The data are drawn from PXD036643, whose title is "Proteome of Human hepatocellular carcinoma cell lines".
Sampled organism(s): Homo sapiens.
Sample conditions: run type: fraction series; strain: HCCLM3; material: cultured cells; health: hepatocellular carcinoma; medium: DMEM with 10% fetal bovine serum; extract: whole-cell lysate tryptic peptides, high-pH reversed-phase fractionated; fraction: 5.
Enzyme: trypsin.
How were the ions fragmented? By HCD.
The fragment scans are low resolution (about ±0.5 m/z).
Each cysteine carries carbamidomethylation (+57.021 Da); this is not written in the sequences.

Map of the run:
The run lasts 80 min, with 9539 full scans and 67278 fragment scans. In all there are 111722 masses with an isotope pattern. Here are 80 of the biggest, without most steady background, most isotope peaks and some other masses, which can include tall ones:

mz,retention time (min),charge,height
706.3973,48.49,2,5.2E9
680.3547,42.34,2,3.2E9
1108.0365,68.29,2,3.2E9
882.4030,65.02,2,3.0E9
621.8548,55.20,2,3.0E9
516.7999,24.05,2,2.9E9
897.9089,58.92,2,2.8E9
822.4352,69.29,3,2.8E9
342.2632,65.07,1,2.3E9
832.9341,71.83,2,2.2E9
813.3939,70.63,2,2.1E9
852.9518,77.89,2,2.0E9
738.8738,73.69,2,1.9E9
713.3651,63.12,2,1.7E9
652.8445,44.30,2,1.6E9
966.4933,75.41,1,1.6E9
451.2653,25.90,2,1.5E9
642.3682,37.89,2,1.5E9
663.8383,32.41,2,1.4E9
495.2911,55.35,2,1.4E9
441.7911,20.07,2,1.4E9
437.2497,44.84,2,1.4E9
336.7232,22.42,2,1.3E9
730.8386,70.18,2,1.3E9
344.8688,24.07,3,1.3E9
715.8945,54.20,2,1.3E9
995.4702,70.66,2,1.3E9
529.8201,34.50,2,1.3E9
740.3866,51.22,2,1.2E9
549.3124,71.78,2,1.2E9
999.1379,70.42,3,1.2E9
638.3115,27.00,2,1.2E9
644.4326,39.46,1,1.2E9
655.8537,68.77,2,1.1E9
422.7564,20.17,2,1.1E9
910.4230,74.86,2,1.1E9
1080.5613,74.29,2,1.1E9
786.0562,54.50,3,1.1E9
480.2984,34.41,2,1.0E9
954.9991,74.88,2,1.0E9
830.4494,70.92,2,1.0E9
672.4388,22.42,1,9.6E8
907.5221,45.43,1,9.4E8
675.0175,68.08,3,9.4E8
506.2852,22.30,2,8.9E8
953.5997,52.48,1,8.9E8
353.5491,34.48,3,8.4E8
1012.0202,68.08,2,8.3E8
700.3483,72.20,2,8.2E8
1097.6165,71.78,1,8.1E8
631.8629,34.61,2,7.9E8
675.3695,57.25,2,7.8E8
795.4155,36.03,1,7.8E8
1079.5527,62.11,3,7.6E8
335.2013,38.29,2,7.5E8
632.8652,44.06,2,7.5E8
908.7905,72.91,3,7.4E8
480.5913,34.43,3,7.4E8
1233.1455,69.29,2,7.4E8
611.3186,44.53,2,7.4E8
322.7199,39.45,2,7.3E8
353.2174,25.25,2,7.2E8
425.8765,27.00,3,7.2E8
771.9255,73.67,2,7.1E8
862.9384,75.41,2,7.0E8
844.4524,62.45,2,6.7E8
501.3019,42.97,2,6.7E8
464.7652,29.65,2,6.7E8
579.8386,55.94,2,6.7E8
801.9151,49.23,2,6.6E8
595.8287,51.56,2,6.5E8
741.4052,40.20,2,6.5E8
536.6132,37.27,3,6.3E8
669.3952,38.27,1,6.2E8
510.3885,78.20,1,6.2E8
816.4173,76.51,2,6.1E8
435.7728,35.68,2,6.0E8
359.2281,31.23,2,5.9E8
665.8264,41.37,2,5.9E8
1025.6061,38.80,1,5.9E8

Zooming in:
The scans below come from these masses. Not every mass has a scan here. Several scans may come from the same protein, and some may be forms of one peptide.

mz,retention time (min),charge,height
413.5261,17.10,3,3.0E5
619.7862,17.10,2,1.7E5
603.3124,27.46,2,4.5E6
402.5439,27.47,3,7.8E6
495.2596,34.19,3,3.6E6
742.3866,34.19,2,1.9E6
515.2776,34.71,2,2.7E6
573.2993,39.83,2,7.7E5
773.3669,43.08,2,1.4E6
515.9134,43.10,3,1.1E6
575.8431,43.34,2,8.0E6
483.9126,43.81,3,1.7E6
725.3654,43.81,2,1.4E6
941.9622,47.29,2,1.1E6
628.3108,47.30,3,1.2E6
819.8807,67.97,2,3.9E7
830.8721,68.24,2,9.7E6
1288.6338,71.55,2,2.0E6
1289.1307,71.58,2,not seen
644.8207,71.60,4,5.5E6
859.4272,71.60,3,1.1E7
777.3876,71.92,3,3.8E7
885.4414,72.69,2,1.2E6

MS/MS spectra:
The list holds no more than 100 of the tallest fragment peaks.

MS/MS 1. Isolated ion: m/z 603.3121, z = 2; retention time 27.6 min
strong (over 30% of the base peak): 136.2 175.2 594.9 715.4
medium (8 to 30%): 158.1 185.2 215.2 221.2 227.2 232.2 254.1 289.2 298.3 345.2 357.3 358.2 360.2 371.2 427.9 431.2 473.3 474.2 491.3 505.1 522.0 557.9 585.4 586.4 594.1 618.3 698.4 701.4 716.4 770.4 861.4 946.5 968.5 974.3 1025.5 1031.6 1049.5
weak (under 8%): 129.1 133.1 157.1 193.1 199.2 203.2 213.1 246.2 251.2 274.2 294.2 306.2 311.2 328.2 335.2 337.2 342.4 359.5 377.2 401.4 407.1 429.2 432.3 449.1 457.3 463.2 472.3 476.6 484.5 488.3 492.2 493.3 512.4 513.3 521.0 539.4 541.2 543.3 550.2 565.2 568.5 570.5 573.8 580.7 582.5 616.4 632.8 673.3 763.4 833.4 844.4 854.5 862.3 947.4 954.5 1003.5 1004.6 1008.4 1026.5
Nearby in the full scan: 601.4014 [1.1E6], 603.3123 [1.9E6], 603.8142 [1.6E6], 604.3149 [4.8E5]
Call: YGNRPLCIGR
Estimated confidence: very high
Peak identities: 175.2 y(1); 232.2 y(2); 345.2 y(3); 618.3 y(5); 715.4 y(6); 358.2 y(6)(2+); 522.0 y(9)(2+); 221.2 b(2); 335.2 b(3); 491.3 b(4); 701.4 b(6); 861.4 b(7); 431.2 b(7)(2+); 1031.6 b(9); 158.1 y(1)-NH3; 215.2 y(2)-NH3; 328.2 y(3)-NH3; 854.5 y(7)-NH3; 968.5 y(8)-NH3; 203.2 b(2)-H2O; 473.3 b(4)-H2O; 474.2 b(4)-NH3; 844.4 b(7)-NH3; 193.1 a(2); 463.2 a(4); 833.4 a(7); 946.5 a(8); 1003.5 a(9); 492.2 b(4) isotope; 716.4 y(6) isotope; 862.3 b(7) isotope

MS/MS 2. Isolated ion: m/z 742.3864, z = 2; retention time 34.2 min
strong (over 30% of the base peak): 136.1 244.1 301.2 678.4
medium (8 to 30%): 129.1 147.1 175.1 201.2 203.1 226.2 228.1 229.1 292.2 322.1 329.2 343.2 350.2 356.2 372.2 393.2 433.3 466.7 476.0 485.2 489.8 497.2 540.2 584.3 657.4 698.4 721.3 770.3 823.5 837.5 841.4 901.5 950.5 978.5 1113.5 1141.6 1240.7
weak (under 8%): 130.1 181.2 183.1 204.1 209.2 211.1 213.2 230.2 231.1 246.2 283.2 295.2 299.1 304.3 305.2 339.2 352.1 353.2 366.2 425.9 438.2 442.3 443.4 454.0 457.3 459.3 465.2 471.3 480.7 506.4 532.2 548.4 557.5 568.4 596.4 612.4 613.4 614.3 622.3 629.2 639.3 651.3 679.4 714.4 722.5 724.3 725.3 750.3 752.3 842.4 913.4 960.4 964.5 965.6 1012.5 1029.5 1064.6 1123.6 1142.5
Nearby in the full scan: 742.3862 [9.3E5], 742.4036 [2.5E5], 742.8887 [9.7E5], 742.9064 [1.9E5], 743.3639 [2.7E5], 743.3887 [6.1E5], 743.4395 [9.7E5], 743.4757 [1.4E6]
Call: EVYQHLAHYVPK
Estimated confidence: very high
Peak identities: 147.1 y(1); 244.1 y(2); 343.2 y(3); 506.4 y(4); 714.4 y(6); 964.5 y(8); 657.4 b(5); 770.3 b(6); 841.4 b(7); 978.5 b(8); 489.8 b(8)(2+); 1141.6 b(9); 1240.7 b(10); 129.1 y(1)-H2O; 226.2 y(2)-H2O; 211.1 b(2)-H2O; 639.3 b(5)-H2O; 752.3 b(6)-H2O; 823.5 b(7)-H2O; 960.4 b(8)-H2O; 1123.6 b(9)-H2O; 201.2 a(2); 629.2 a(5); 950.5 a(8); 1113.5 a(9); 136.1 imm. Y; 842.4 b(7) isotope; 1142.5 b(9) isotope

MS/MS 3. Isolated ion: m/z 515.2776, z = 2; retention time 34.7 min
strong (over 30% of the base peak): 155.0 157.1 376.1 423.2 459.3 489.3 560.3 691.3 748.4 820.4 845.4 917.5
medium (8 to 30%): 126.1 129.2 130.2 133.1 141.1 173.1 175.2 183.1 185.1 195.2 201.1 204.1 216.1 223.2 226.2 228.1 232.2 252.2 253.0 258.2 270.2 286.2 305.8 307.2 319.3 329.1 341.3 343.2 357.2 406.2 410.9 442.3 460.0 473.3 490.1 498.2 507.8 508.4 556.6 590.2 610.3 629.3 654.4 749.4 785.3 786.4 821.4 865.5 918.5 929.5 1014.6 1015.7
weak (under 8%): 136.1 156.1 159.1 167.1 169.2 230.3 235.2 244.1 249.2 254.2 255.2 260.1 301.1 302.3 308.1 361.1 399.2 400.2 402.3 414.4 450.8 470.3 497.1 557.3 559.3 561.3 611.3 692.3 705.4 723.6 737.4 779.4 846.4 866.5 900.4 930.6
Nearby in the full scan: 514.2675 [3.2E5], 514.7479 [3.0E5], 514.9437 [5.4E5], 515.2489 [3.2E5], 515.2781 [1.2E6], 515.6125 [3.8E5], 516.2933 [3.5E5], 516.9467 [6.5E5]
Call: LAPGMALGSGR
Estimated confidence: very high
Peak identities: 175.2 y(1); 232.2 y(2); 319.3 y(3); 376.1 y(4); 489.3 y(5); 560.3 y(6); 691.3 y(7); 748.4 y(8); 845.4 y(9); 423.2 y(9)(2+); 185.1 b(2); 470.3 b(5); 654.4 b(7); 301.1 y(3)-H2O; 167.1 b(2)-H2O; 157.1 a(2) or y(1)-H2O; 490.1 y(5) isotope; 561.3 y(6) isotope; 692.3 y(7) isotope; 749.4 y(8) isotope; 846.4 y(9) isotope

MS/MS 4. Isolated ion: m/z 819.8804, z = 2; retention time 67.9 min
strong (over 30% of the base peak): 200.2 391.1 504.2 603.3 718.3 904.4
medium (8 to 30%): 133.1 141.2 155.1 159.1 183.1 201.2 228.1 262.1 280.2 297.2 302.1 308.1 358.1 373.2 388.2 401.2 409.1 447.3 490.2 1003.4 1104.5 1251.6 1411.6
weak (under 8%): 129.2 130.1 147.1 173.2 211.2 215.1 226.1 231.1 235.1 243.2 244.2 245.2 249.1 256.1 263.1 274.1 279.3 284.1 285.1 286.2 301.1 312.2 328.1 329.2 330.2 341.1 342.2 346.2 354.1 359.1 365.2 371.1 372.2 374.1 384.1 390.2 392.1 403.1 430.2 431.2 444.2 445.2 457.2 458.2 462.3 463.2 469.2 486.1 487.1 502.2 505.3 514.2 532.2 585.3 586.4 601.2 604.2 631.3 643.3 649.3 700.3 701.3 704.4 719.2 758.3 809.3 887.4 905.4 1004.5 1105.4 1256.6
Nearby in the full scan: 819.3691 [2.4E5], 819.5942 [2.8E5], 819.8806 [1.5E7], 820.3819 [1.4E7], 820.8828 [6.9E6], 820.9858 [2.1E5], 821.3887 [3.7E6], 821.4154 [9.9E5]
Call: NICFTVWDVGGQDK
Estimated confidence: very high
Peak identities: 147.1 y(1); 262.1 y(2); 390.2 y(3); 447.3 y(4); 504.2 y(5); 603.3 y(6); 718.3 y(7); 904.4 y(8); 1003.4 y(9); 502.2 y(9)(2+); 1104.5 y(10); 1251.6 y(11); 1411.6 y(12); 228.1 b(2); 388.2 b(3); 129.2 y(1)-H2O; 244.2 y(2)-H2O; 372.2 y(3)-H2O; 373.2 y(3)-NH3; 430.2 y(4)-NH3; 486.1 y(5)-H2O; 585.3 y(6)-H2O; 700.3 y(7)-H2O; 701.3 y(7)-NH3; 887.4 y(8)-NH3; 211.2 b(2)-NH3; 371.1 b(3)-NH3; 200.2 a(2); 159.1 imm. W; 374.1 y(3)-NH3 isotope; 505.3 y(5) isotope; 604.2 y(6) isotope; 719.2 y(7) isotope; 905.4 y(8) isotope; 1004.5 y(9) isotope; 1105.4 y(10) isotope

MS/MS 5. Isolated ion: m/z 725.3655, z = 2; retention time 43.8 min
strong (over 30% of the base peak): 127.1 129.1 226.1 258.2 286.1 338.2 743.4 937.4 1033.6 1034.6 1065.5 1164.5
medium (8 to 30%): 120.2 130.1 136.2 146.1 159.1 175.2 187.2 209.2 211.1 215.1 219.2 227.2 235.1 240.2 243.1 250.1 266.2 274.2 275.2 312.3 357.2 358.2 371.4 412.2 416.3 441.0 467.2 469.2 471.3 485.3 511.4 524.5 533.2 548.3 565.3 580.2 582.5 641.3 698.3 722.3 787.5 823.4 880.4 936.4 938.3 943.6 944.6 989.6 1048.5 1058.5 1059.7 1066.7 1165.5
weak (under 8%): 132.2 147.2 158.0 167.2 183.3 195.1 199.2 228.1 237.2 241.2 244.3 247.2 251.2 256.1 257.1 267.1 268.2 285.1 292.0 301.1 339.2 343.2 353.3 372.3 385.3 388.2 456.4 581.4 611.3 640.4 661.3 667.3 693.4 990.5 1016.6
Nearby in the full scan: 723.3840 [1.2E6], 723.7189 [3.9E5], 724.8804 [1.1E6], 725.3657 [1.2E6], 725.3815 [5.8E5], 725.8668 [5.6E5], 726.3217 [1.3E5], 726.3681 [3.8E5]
Call: VWVQGHYLEYR
Estimated confidence: very high
Peak identities: 175.2 y(1); 338.2 y(2); 467.2 y(3); 580.2 y(4); 743.4 y(5); 880.4 y(6); 441.0 y(6)(2+); 937.4 y(7); 469.2 y(7)(2+); 1065.5 y(8); 1164.5 y(9); 286.1 b(2); 385.3 b(3); 158.0 y(1)-NH3; 1048.5 y(8)-NH3; 258.2 a(2); 357.2 a(3); 485.3 a(4); 136.2 imm. Y; 159.1 imm. W; 581.4 y(4) isotope; 938.3 y(7) isotope; 1066.7 y(8) isotope; 1165.5 y(9) isotope

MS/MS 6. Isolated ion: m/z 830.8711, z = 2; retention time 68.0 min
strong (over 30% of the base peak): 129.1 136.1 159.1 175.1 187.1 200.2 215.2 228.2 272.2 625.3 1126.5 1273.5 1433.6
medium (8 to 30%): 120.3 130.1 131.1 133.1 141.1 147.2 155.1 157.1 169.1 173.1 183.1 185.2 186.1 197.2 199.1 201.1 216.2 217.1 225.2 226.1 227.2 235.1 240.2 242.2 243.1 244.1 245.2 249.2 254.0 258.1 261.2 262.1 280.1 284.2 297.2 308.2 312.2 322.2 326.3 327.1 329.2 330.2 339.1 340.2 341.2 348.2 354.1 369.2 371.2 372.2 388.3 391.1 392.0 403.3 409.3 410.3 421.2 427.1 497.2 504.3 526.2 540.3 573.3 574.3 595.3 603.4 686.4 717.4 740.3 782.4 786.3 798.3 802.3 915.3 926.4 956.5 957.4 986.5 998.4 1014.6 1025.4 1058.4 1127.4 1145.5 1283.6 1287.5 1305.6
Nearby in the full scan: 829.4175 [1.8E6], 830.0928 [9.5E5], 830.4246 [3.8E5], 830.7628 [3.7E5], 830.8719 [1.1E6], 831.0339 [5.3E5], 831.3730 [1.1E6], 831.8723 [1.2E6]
Relative to scan 4, this peptide measures about 21.98 Da heavier. Shared peaks include scan 4's b(2), b(3), y(1), y(2), y(5) and y(6). Moved by the same mass: that scan's y(7) to 740.3, y(8) to 926.4, y(9) to 1025.4, y(10) to 1126.5, y(11) to 1273.5.
Call: NICFTVWDVGGQDK, carrying a sodium ion in place of a proton (+21.982 Da) at an undetermined site
Estimated confidence: high
Peak identities: 147.2 y(1); 262.1 y(2); 504.3 y(5); 603.4 y(6); 740.3 y(7); 926.4 y(8); 1025.4 y(9); 1126.5 y(10); 1273.5 y(11); 1433.6 y(12); 228.2 b(2); 388.3 b(3); 1058.4 b(8); 129.1 y(1)-H2O; 244.1 y(2)-H2O; 717.4 b(6)-H2O; 200.2 a(2); 159.1 imm. W; 1127.4 y(10) isotope

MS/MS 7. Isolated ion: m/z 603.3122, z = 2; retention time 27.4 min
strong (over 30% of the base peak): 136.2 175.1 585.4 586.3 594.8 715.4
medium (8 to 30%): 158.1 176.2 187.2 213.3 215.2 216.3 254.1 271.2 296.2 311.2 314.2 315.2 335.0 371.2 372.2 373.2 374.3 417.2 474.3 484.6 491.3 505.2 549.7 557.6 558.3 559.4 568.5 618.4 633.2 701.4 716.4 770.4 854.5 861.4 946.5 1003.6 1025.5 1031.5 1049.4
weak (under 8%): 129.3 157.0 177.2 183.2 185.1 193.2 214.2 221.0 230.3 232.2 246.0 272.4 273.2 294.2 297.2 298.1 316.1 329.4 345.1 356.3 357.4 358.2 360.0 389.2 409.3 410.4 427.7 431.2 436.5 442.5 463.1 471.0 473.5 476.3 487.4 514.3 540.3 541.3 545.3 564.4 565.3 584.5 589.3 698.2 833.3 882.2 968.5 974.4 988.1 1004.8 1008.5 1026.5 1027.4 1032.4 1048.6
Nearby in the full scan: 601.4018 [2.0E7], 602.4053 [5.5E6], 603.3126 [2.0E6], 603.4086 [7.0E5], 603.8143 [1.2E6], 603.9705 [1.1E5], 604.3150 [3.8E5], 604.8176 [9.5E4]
Same precursor as scan 1 and at about the same time. The peaks in common include that scan's b(7), b(9), y(1), y(2), y(3), y(5), y(6) and y(6)(2+).
Call: YGNRPLCIGR
Estimated confidence: very high
Peak identities: 175.1 y(1); 232.2 y(2); 345.1 y(3); 505.2 y(4); 618.4 y(5); 715.4 y(6); 358.2 y(6)(2+); 221.0 b(2); 335.0 b(3); 491.3 b(4); 701.4 b(6); 861.4 b(7); 974.4 b(8); 1031.5 b(9); 158.1 y(1)-NH3; 215.2 y(2)-NH3; 968.5 y(8)-NH3; 1025.5 y(9)-NH3; 474.3 b(4)-NH3; 946.5 a(8); 1003.6 a(9); 716.4 y(6) isotope; 1026.5 y(9)-NH3 isotope; 1032.4 b(9) isotope

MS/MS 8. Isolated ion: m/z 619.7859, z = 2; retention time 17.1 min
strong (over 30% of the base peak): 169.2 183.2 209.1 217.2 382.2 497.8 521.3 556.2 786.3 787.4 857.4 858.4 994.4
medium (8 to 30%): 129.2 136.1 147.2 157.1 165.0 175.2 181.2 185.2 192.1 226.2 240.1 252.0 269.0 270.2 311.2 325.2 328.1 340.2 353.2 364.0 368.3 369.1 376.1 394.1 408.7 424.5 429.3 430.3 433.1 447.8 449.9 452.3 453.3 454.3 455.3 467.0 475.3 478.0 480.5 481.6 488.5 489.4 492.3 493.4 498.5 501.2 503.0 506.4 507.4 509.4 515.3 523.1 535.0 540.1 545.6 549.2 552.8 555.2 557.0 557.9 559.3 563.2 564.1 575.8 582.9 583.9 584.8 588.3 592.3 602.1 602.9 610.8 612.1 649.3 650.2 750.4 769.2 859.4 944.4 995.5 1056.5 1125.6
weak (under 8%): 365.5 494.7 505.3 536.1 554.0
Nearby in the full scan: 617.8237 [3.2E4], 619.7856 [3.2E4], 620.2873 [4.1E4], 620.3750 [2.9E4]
Call: IMHAHCWQR
Estimated confidence: very high
Peak identities: 175.2 y(1); 649.3 y(4); 325.2 y(4)(2+); 786.3 y(5); 857.4 y(6); 429.3 y(6)(2+); 994.4 y(7); 497.8 y(7)(2+); 1125.6 y(8); 563.2 y(8)(2+); 382.2 b(3); 750.4 b(6); 157.1 y(1)-H2O; 217.2 a(2); 610.8 prec-H2O(2+); 650.2 y(4) isotope; 787.4 y(5) isotope; 858.4 y(6) isotope; 995.5 y(7) isotope

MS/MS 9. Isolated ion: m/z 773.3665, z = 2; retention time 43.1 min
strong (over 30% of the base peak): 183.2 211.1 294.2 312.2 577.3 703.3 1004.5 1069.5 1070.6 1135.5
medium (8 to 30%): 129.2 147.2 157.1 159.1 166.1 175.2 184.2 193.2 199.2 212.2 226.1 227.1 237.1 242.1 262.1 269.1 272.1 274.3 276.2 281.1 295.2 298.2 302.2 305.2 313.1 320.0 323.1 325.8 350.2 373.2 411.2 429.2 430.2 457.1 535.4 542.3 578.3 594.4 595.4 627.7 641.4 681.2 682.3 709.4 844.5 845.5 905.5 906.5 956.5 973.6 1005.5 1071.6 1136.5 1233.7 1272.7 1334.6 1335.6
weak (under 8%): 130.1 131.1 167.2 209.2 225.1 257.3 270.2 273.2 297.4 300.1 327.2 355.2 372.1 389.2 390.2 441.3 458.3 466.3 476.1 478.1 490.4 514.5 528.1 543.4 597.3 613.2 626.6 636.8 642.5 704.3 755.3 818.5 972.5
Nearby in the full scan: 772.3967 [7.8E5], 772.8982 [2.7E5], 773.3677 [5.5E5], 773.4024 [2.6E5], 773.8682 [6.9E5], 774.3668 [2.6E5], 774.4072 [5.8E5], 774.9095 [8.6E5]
Call: ICHMVSDGSWVVR
Estimated confidence: very high
Peak identities: 175.2 y(1); 373.2 y(3); 703.3 y(6); 818.5 y(7); 905.5 y(8); 1004.5 y(9); 1135.5 y(10); 1272.7 y(11); 411.2 b(3); 641.4 b(5); 157.1 y(1)-H2O; 257.3 y(2)-NH3; 355.2 y(3)-H2O; 613.2 a(5); 274.3 y(2) or b(2); 542.3 b(4) or y(4)-NH3; 159.1 imm. W; 704.3 y(6) isotope; 906.5 y(8) isotope; 1005.5 y(9) isotope; 1136.5 y(10) isotope

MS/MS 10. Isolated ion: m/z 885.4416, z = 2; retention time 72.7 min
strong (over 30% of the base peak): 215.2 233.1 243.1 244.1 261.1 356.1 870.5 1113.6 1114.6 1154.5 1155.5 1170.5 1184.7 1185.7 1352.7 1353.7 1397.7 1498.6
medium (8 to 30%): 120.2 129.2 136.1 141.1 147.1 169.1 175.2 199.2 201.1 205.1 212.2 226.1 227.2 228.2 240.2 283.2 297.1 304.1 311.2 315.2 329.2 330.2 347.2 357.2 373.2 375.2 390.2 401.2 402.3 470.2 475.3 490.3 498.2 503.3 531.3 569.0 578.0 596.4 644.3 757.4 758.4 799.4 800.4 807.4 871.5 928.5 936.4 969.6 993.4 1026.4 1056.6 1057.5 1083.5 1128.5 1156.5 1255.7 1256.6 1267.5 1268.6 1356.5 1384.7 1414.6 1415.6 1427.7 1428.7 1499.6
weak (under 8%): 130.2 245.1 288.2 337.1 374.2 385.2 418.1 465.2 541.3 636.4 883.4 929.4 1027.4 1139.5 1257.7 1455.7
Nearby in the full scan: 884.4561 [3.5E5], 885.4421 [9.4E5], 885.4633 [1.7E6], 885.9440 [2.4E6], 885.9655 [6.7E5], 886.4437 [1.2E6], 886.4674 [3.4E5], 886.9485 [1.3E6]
Call: LELFLPEEYPMAAPK + a sodium ion in place of a proton (+21.982 Da) (site open)
Estimated confidence: high
Peak identities: 147.1 y(1); 244.1 y(2); 315.2 y(3); 928.5 y(8); 465.2 y(8)(2+); 1057.5 y(9); 1154.5 y(10); 578.0 y(10)(2+); 1267.5 y(11); 1414.6 y(12); 243.1 b(2); 356.1 b(3); 503.3 b(4); 993.4 b(8); 1384.7 b(11); 1455.7 b(12); 226.1 y(2)-H2O; 297.1 y(3)-H2O; 1139.5 b(9)-NH3; 215.2 a(2); 475.3 a(4); 1128.5 a(9); 1427.7 a(12); 136.1 imm. Y; 357.2 b(3) isotope; 929.4 y(8) isotope; 1155.5 y(10) isotope; 1268.6 y(11) isotope; 1415.6 y(12) isotope

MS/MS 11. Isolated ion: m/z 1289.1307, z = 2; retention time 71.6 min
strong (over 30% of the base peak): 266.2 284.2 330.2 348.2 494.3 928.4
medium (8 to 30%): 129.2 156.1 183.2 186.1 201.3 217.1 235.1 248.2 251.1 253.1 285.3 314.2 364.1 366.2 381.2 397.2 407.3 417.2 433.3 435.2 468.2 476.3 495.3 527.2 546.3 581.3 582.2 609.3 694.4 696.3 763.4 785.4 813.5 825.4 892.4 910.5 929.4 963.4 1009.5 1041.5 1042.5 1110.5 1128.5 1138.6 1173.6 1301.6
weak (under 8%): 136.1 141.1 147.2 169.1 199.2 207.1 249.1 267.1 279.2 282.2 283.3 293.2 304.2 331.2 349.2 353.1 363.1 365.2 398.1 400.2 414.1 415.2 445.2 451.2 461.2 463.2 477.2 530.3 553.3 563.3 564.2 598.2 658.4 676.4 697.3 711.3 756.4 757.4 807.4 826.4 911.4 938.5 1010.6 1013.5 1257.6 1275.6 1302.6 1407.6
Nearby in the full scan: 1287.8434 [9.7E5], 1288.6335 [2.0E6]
Call: FSLLSQHDISFYEALESDPLHK selected as M+1
Estimated confidence: very high
Peak identities: 147.2 y(1); 284.2 y(2); 397.2 y(3); 494.3 y(4); 609.3 y(5); 696.3 y(6); 825.4 y(7); 938.5 y(8); 1009.5 y(9); 1138.6 y(10); 1301.6 y(11); 235.1 b(2); 348.2 b(3); 461.2 b(4); 676.4 b(6); 813.5 b(7); 928.4 b(8); 1041.5 b(9); 1128.5 b(10); 1275.6 b(11); 129.2 y(1)-H2O; 266.2 y(2)-H2O; 476.3 y(4)-H2O; 807.4 y(7)-H2O; 217.1 b(2)-H2O; 330.2 b(3)-H2O; 530.3 b(5)-H2O; 658.4 b(6)-H2O; 910.5 b(8)-H2O; 1110.5 b(10)-H2O; 1257.6 b(11)-H2O; 207.1 a(2); 433.3 a(4); 785.4 a(7); 1013.5 a(9); 136.1 imm. Y; 495.3 y(4) isotope; 697.3 y(6) isotope; 826.4 y(7) isotope; 929.4 b(8) isotope; 1010.6 y(9) isotope; 1042.5 b(9) isotope; 1302.6 y(11) isotope

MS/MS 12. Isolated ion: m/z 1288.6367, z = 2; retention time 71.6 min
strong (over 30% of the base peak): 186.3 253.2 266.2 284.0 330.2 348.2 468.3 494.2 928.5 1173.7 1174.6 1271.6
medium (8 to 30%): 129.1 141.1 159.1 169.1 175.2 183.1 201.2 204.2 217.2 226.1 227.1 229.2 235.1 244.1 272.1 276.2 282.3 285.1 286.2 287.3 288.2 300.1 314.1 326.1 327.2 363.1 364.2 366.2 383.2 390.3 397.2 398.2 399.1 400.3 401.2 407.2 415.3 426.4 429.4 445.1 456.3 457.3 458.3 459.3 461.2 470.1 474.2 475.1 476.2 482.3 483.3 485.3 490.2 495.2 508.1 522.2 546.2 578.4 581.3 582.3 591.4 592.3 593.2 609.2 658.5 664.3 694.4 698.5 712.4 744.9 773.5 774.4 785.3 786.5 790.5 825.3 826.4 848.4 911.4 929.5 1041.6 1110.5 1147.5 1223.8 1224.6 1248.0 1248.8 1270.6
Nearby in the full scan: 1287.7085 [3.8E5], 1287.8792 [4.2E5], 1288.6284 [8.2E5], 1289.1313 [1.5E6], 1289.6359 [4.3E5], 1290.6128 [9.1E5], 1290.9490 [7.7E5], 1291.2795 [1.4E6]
Call: FSLLSQHDISFYEALESDPLHK
Estimated confidence: high
Peak identities: 284.0 y(2); 397.2 y(3); 494.2 y(4); 609.2 y(5); 825.3 y(7); 235.1 b(2); 348.2 b(3); 461.2 b(4); 928.5 b(8); 1041.6 b(9); 129.1 y(1)-H2O; 266.2 y(2)-H2O; 476.2 y(4)-H2O; 217.2 b(2)-H2O; 330.2 b(3)-H2O; 658.5 b(6)-H2O; 911.4 b(8)-NH3; 1110.5 b(10)-H2O; 785.3 a(7); 495.2 y(4) isotope; 929.5 b(8) isotope

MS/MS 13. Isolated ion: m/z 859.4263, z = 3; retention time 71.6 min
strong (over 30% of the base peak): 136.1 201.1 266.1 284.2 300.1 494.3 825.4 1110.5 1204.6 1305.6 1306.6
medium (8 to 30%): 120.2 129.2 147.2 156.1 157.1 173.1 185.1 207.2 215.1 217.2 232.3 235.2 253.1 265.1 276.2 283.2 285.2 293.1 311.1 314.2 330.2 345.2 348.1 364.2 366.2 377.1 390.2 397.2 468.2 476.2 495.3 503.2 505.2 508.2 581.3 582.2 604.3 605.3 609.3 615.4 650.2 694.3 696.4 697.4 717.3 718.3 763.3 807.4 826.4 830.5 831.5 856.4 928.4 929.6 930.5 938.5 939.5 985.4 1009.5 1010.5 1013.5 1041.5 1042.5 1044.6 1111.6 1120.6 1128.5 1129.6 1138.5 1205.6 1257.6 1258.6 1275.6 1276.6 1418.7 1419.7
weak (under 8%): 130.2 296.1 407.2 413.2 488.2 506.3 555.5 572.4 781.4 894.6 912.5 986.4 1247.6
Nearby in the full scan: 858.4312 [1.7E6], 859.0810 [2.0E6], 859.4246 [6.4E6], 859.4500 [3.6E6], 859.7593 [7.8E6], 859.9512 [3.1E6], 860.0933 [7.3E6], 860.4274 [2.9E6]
Same neutral mass as scan 12, in a different charge state and at about the same time. Shared peaks include that scan's b(3), b(8), b(9), y(2), y(3), y(4), y(5) and y(7).
Call: FSLLSQHDISFYEALESDPLHK
Estimated confidence: very high
Peak identities: 147.2 y(1); 284.2 y(2); 397.2 y(3); 494.3 y(4); 609.3 y(5); 696.4 y(6); 825.4 y(7); 413.2 y(7)(2+); 938.5 y(8); 1009.5 y(9); 505.2 y(9)(2+); 1138.5 y(10); 781.4 y(20)(3+); 235.2 b(2); 348.1 b(3); 407.2 b(7)(2+); 928.4 b(8); 1041.5 b(9); 1128.5 b(10); 1275.6 b(11); 266.1 y(2)-H2O; 296.1 y(5)-H2O(2+); 807.4 y(7)-H2O; 1120.6 y(10)-H2O; 1110.5 b(10)-H2O; 1257.6 b(11)-H2O; 207.2 a(2); 1013.5 a(9); 1247.6 a(11); 136.1 imm. Y; 495.3 y(4) isotope; 697.4 y(6) isotope; 826.4 y(7) isotope; 939.5 y(8) isotope; 1010.5 y(9) isotope; 1042.5 b(9) isotope; 1129.6 b(10) isotope; 1258.6 b(11)-H2O isotope; 1276.6 b(11) isotope

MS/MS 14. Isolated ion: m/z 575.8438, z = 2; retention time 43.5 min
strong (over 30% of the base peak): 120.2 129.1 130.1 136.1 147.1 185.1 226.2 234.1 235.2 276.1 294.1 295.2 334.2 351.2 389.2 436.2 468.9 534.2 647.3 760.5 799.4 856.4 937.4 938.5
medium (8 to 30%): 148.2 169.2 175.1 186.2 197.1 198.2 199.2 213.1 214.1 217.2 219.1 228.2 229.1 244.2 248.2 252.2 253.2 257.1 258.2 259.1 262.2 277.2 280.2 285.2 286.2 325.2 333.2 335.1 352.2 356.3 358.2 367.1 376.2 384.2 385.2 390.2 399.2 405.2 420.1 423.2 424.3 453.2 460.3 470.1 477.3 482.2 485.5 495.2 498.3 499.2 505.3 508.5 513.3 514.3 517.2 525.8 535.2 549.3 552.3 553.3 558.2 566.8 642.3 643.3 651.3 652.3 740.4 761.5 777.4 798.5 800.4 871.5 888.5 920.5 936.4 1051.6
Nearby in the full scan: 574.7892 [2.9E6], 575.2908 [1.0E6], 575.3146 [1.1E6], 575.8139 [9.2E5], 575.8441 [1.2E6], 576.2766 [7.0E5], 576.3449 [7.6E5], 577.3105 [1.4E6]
Call: KFNLISLTSK
Estimated confidence: very high
Peak identities: 147.1 y(1); 234.1 y(2); 276.1 b(2); 129.1 y(1)-H2O; 259.1 b(2)-NH3; 798.5 b(7)-H2O; 248.2 a(2); 566.8 prec-H2O(2+); 120.2 imm. F

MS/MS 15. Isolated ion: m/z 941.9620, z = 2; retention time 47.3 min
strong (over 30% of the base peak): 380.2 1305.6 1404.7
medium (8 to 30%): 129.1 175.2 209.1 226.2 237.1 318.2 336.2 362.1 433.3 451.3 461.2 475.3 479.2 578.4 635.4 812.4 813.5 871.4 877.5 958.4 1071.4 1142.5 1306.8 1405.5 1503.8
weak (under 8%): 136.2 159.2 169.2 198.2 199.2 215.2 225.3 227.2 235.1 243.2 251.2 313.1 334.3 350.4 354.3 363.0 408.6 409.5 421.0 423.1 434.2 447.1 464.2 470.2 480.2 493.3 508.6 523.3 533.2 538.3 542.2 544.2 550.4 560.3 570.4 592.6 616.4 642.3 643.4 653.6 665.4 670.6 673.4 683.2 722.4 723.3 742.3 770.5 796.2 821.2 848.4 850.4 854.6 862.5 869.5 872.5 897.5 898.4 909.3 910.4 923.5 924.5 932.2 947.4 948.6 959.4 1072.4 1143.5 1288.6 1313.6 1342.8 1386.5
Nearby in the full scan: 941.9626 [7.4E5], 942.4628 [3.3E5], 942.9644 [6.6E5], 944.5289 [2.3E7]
Call: ELHVVYALSHVCGQDR
Estimated confidence: very high
Peak identities: 175.2 y(1); 475.3 y(4); 635.4 y(5); 871.4 y(7); 958.4 y(8); 1071.4 y(9); 1142.5 y(10); 1305.6 y(11); 1404.7 y(12); 1503.8 y(13); 877.5 y(15)(2+); 243.2 b(2); 380.2 b(3); 479.2 b(4); 578.4 b(5); 812.4 b(7); 1288.6 y(11)-NH3; 362.1 b(3)-H2O; 461.2 b(4)-H2O; 560.3 b(5)-H2O; 215.2 a(2); 451.3 a(4); 550.4 a(5); 897.5 a(8); 136.2 imm. Y; 363.0 b(3)-H2O isotope; 480.2 b(4) isotope; 872.5 y(7) isotope; 959.4 y(8) isotope; 1072.4 y(9) isotope; 1143.5 y(10) isotope; 1306.8 y(11) isotope; 1405.5 y(12) isotope

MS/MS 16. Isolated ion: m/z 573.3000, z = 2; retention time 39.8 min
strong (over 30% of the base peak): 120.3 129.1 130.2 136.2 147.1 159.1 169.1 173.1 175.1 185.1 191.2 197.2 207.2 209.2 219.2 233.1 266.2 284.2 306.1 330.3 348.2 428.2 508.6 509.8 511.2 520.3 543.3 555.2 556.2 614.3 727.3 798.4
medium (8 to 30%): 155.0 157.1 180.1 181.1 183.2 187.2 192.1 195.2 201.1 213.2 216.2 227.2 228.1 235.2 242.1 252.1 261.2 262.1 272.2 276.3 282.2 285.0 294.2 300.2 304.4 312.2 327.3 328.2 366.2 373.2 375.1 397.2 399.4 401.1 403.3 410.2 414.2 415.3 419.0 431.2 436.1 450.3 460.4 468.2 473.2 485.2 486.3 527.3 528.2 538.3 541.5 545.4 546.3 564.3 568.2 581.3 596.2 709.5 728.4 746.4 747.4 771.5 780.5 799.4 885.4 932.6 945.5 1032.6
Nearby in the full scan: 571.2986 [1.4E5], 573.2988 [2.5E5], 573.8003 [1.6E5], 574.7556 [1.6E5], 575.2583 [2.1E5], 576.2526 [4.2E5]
Call: LSFALADGSHK
Estimated confidence: very high
Peak identities: 147.1 y(1); 284.2 y(2); 428.2 y(4); 543.3 y(5); 272.2 y(5)(2+); 614.3 y(6); 727.3 y(7); 798.4 y(8); 945.5 y(9); 1032.6 y(10); 201.1 b(2); 348.2 b(3); 129.1 y(1)-H2O; 266.2 y(2)-H2O; 410.2 y(4)-H2O; 183.2 b(2)-H2O; 330.3 b(3)-H2O; 173.1 a(2); 564.3 prec-H2O(2+); 120.3 imm. F; 728.4 y(7) isotope; 799.4 y(8) isotope

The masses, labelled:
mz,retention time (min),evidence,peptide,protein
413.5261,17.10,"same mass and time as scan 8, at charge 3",IMHAHCWQR,UBR2
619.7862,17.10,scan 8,IMHAHCWQR,UBR2
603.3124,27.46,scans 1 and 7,YGNRPLCIGR,PPAT
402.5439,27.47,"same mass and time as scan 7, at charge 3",YGNRPLCIGR,PPAT
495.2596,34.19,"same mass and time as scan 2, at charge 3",EVYQHLAHYVPK,UBR2
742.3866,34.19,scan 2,EVYQHLAHYVPK,UBR2
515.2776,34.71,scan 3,LAPGMALGSGR,LAD1
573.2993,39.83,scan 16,LSFALADGSHK,PDE12
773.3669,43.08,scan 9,ICHMVSDGSWVVR,INTS4
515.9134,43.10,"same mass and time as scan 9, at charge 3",ICHMVSDGSWVVR,INTS4
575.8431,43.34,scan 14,KFNLISLTSK,SIPA1L3
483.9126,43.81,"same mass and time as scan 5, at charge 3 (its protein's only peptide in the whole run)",VWVQGHYLEYR,MAGEC2 (rests on one peptide)
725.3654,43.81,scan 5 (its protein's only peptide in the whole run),VWVQGHYLEYR,MAGEC2 (rests on one peptide)
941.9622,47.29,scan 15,ELHVVYALSHVCGQDR,RASA1
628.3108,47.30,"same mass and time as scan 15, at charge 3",ELHVVYALSHVCGQDR,RASA1
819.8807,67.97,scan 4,NICFTVWDVGGQDK,ARF5
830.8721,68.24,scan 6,NICFTVWDVGGQDK + a sodium ion in place of a proton (+21.982 Da) (site open),ARF5
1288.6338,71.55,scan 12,FSLLSQHDISFYEALESDPLHK,PDE12
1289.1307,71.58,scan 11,FSLLSQHDISFYEALESDPLHK selected as M+1,PDE12
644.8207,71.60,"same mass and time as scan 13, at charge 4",FSLLSQHDISFYEALESDPLHK,PDE12
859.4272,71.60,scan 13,FSLLSQHDISFYEALESDPLHK,PDE12
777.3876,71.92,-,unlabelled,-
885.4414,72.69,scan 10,LELFLPEEYPMAAPK with a sodium ion in place of a proton (+21.982 Da) (unlocalised),UBE2N

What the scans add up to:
- Scans 2 and 8: 2 peptides of E3 ubiquitin-protein ligase UBR2 (UBR2, Q8IWV8). These scans cover residues 37-48 and 1171-1179 of its 1755 residues.
- Scans 11, 12, 13 and 16: 2 peptides of 2',5'-phosphodiesterase 12 (PDE12, Q6L8Q7). These scans cover residues 51-61 and 391-412 of its 609 residues.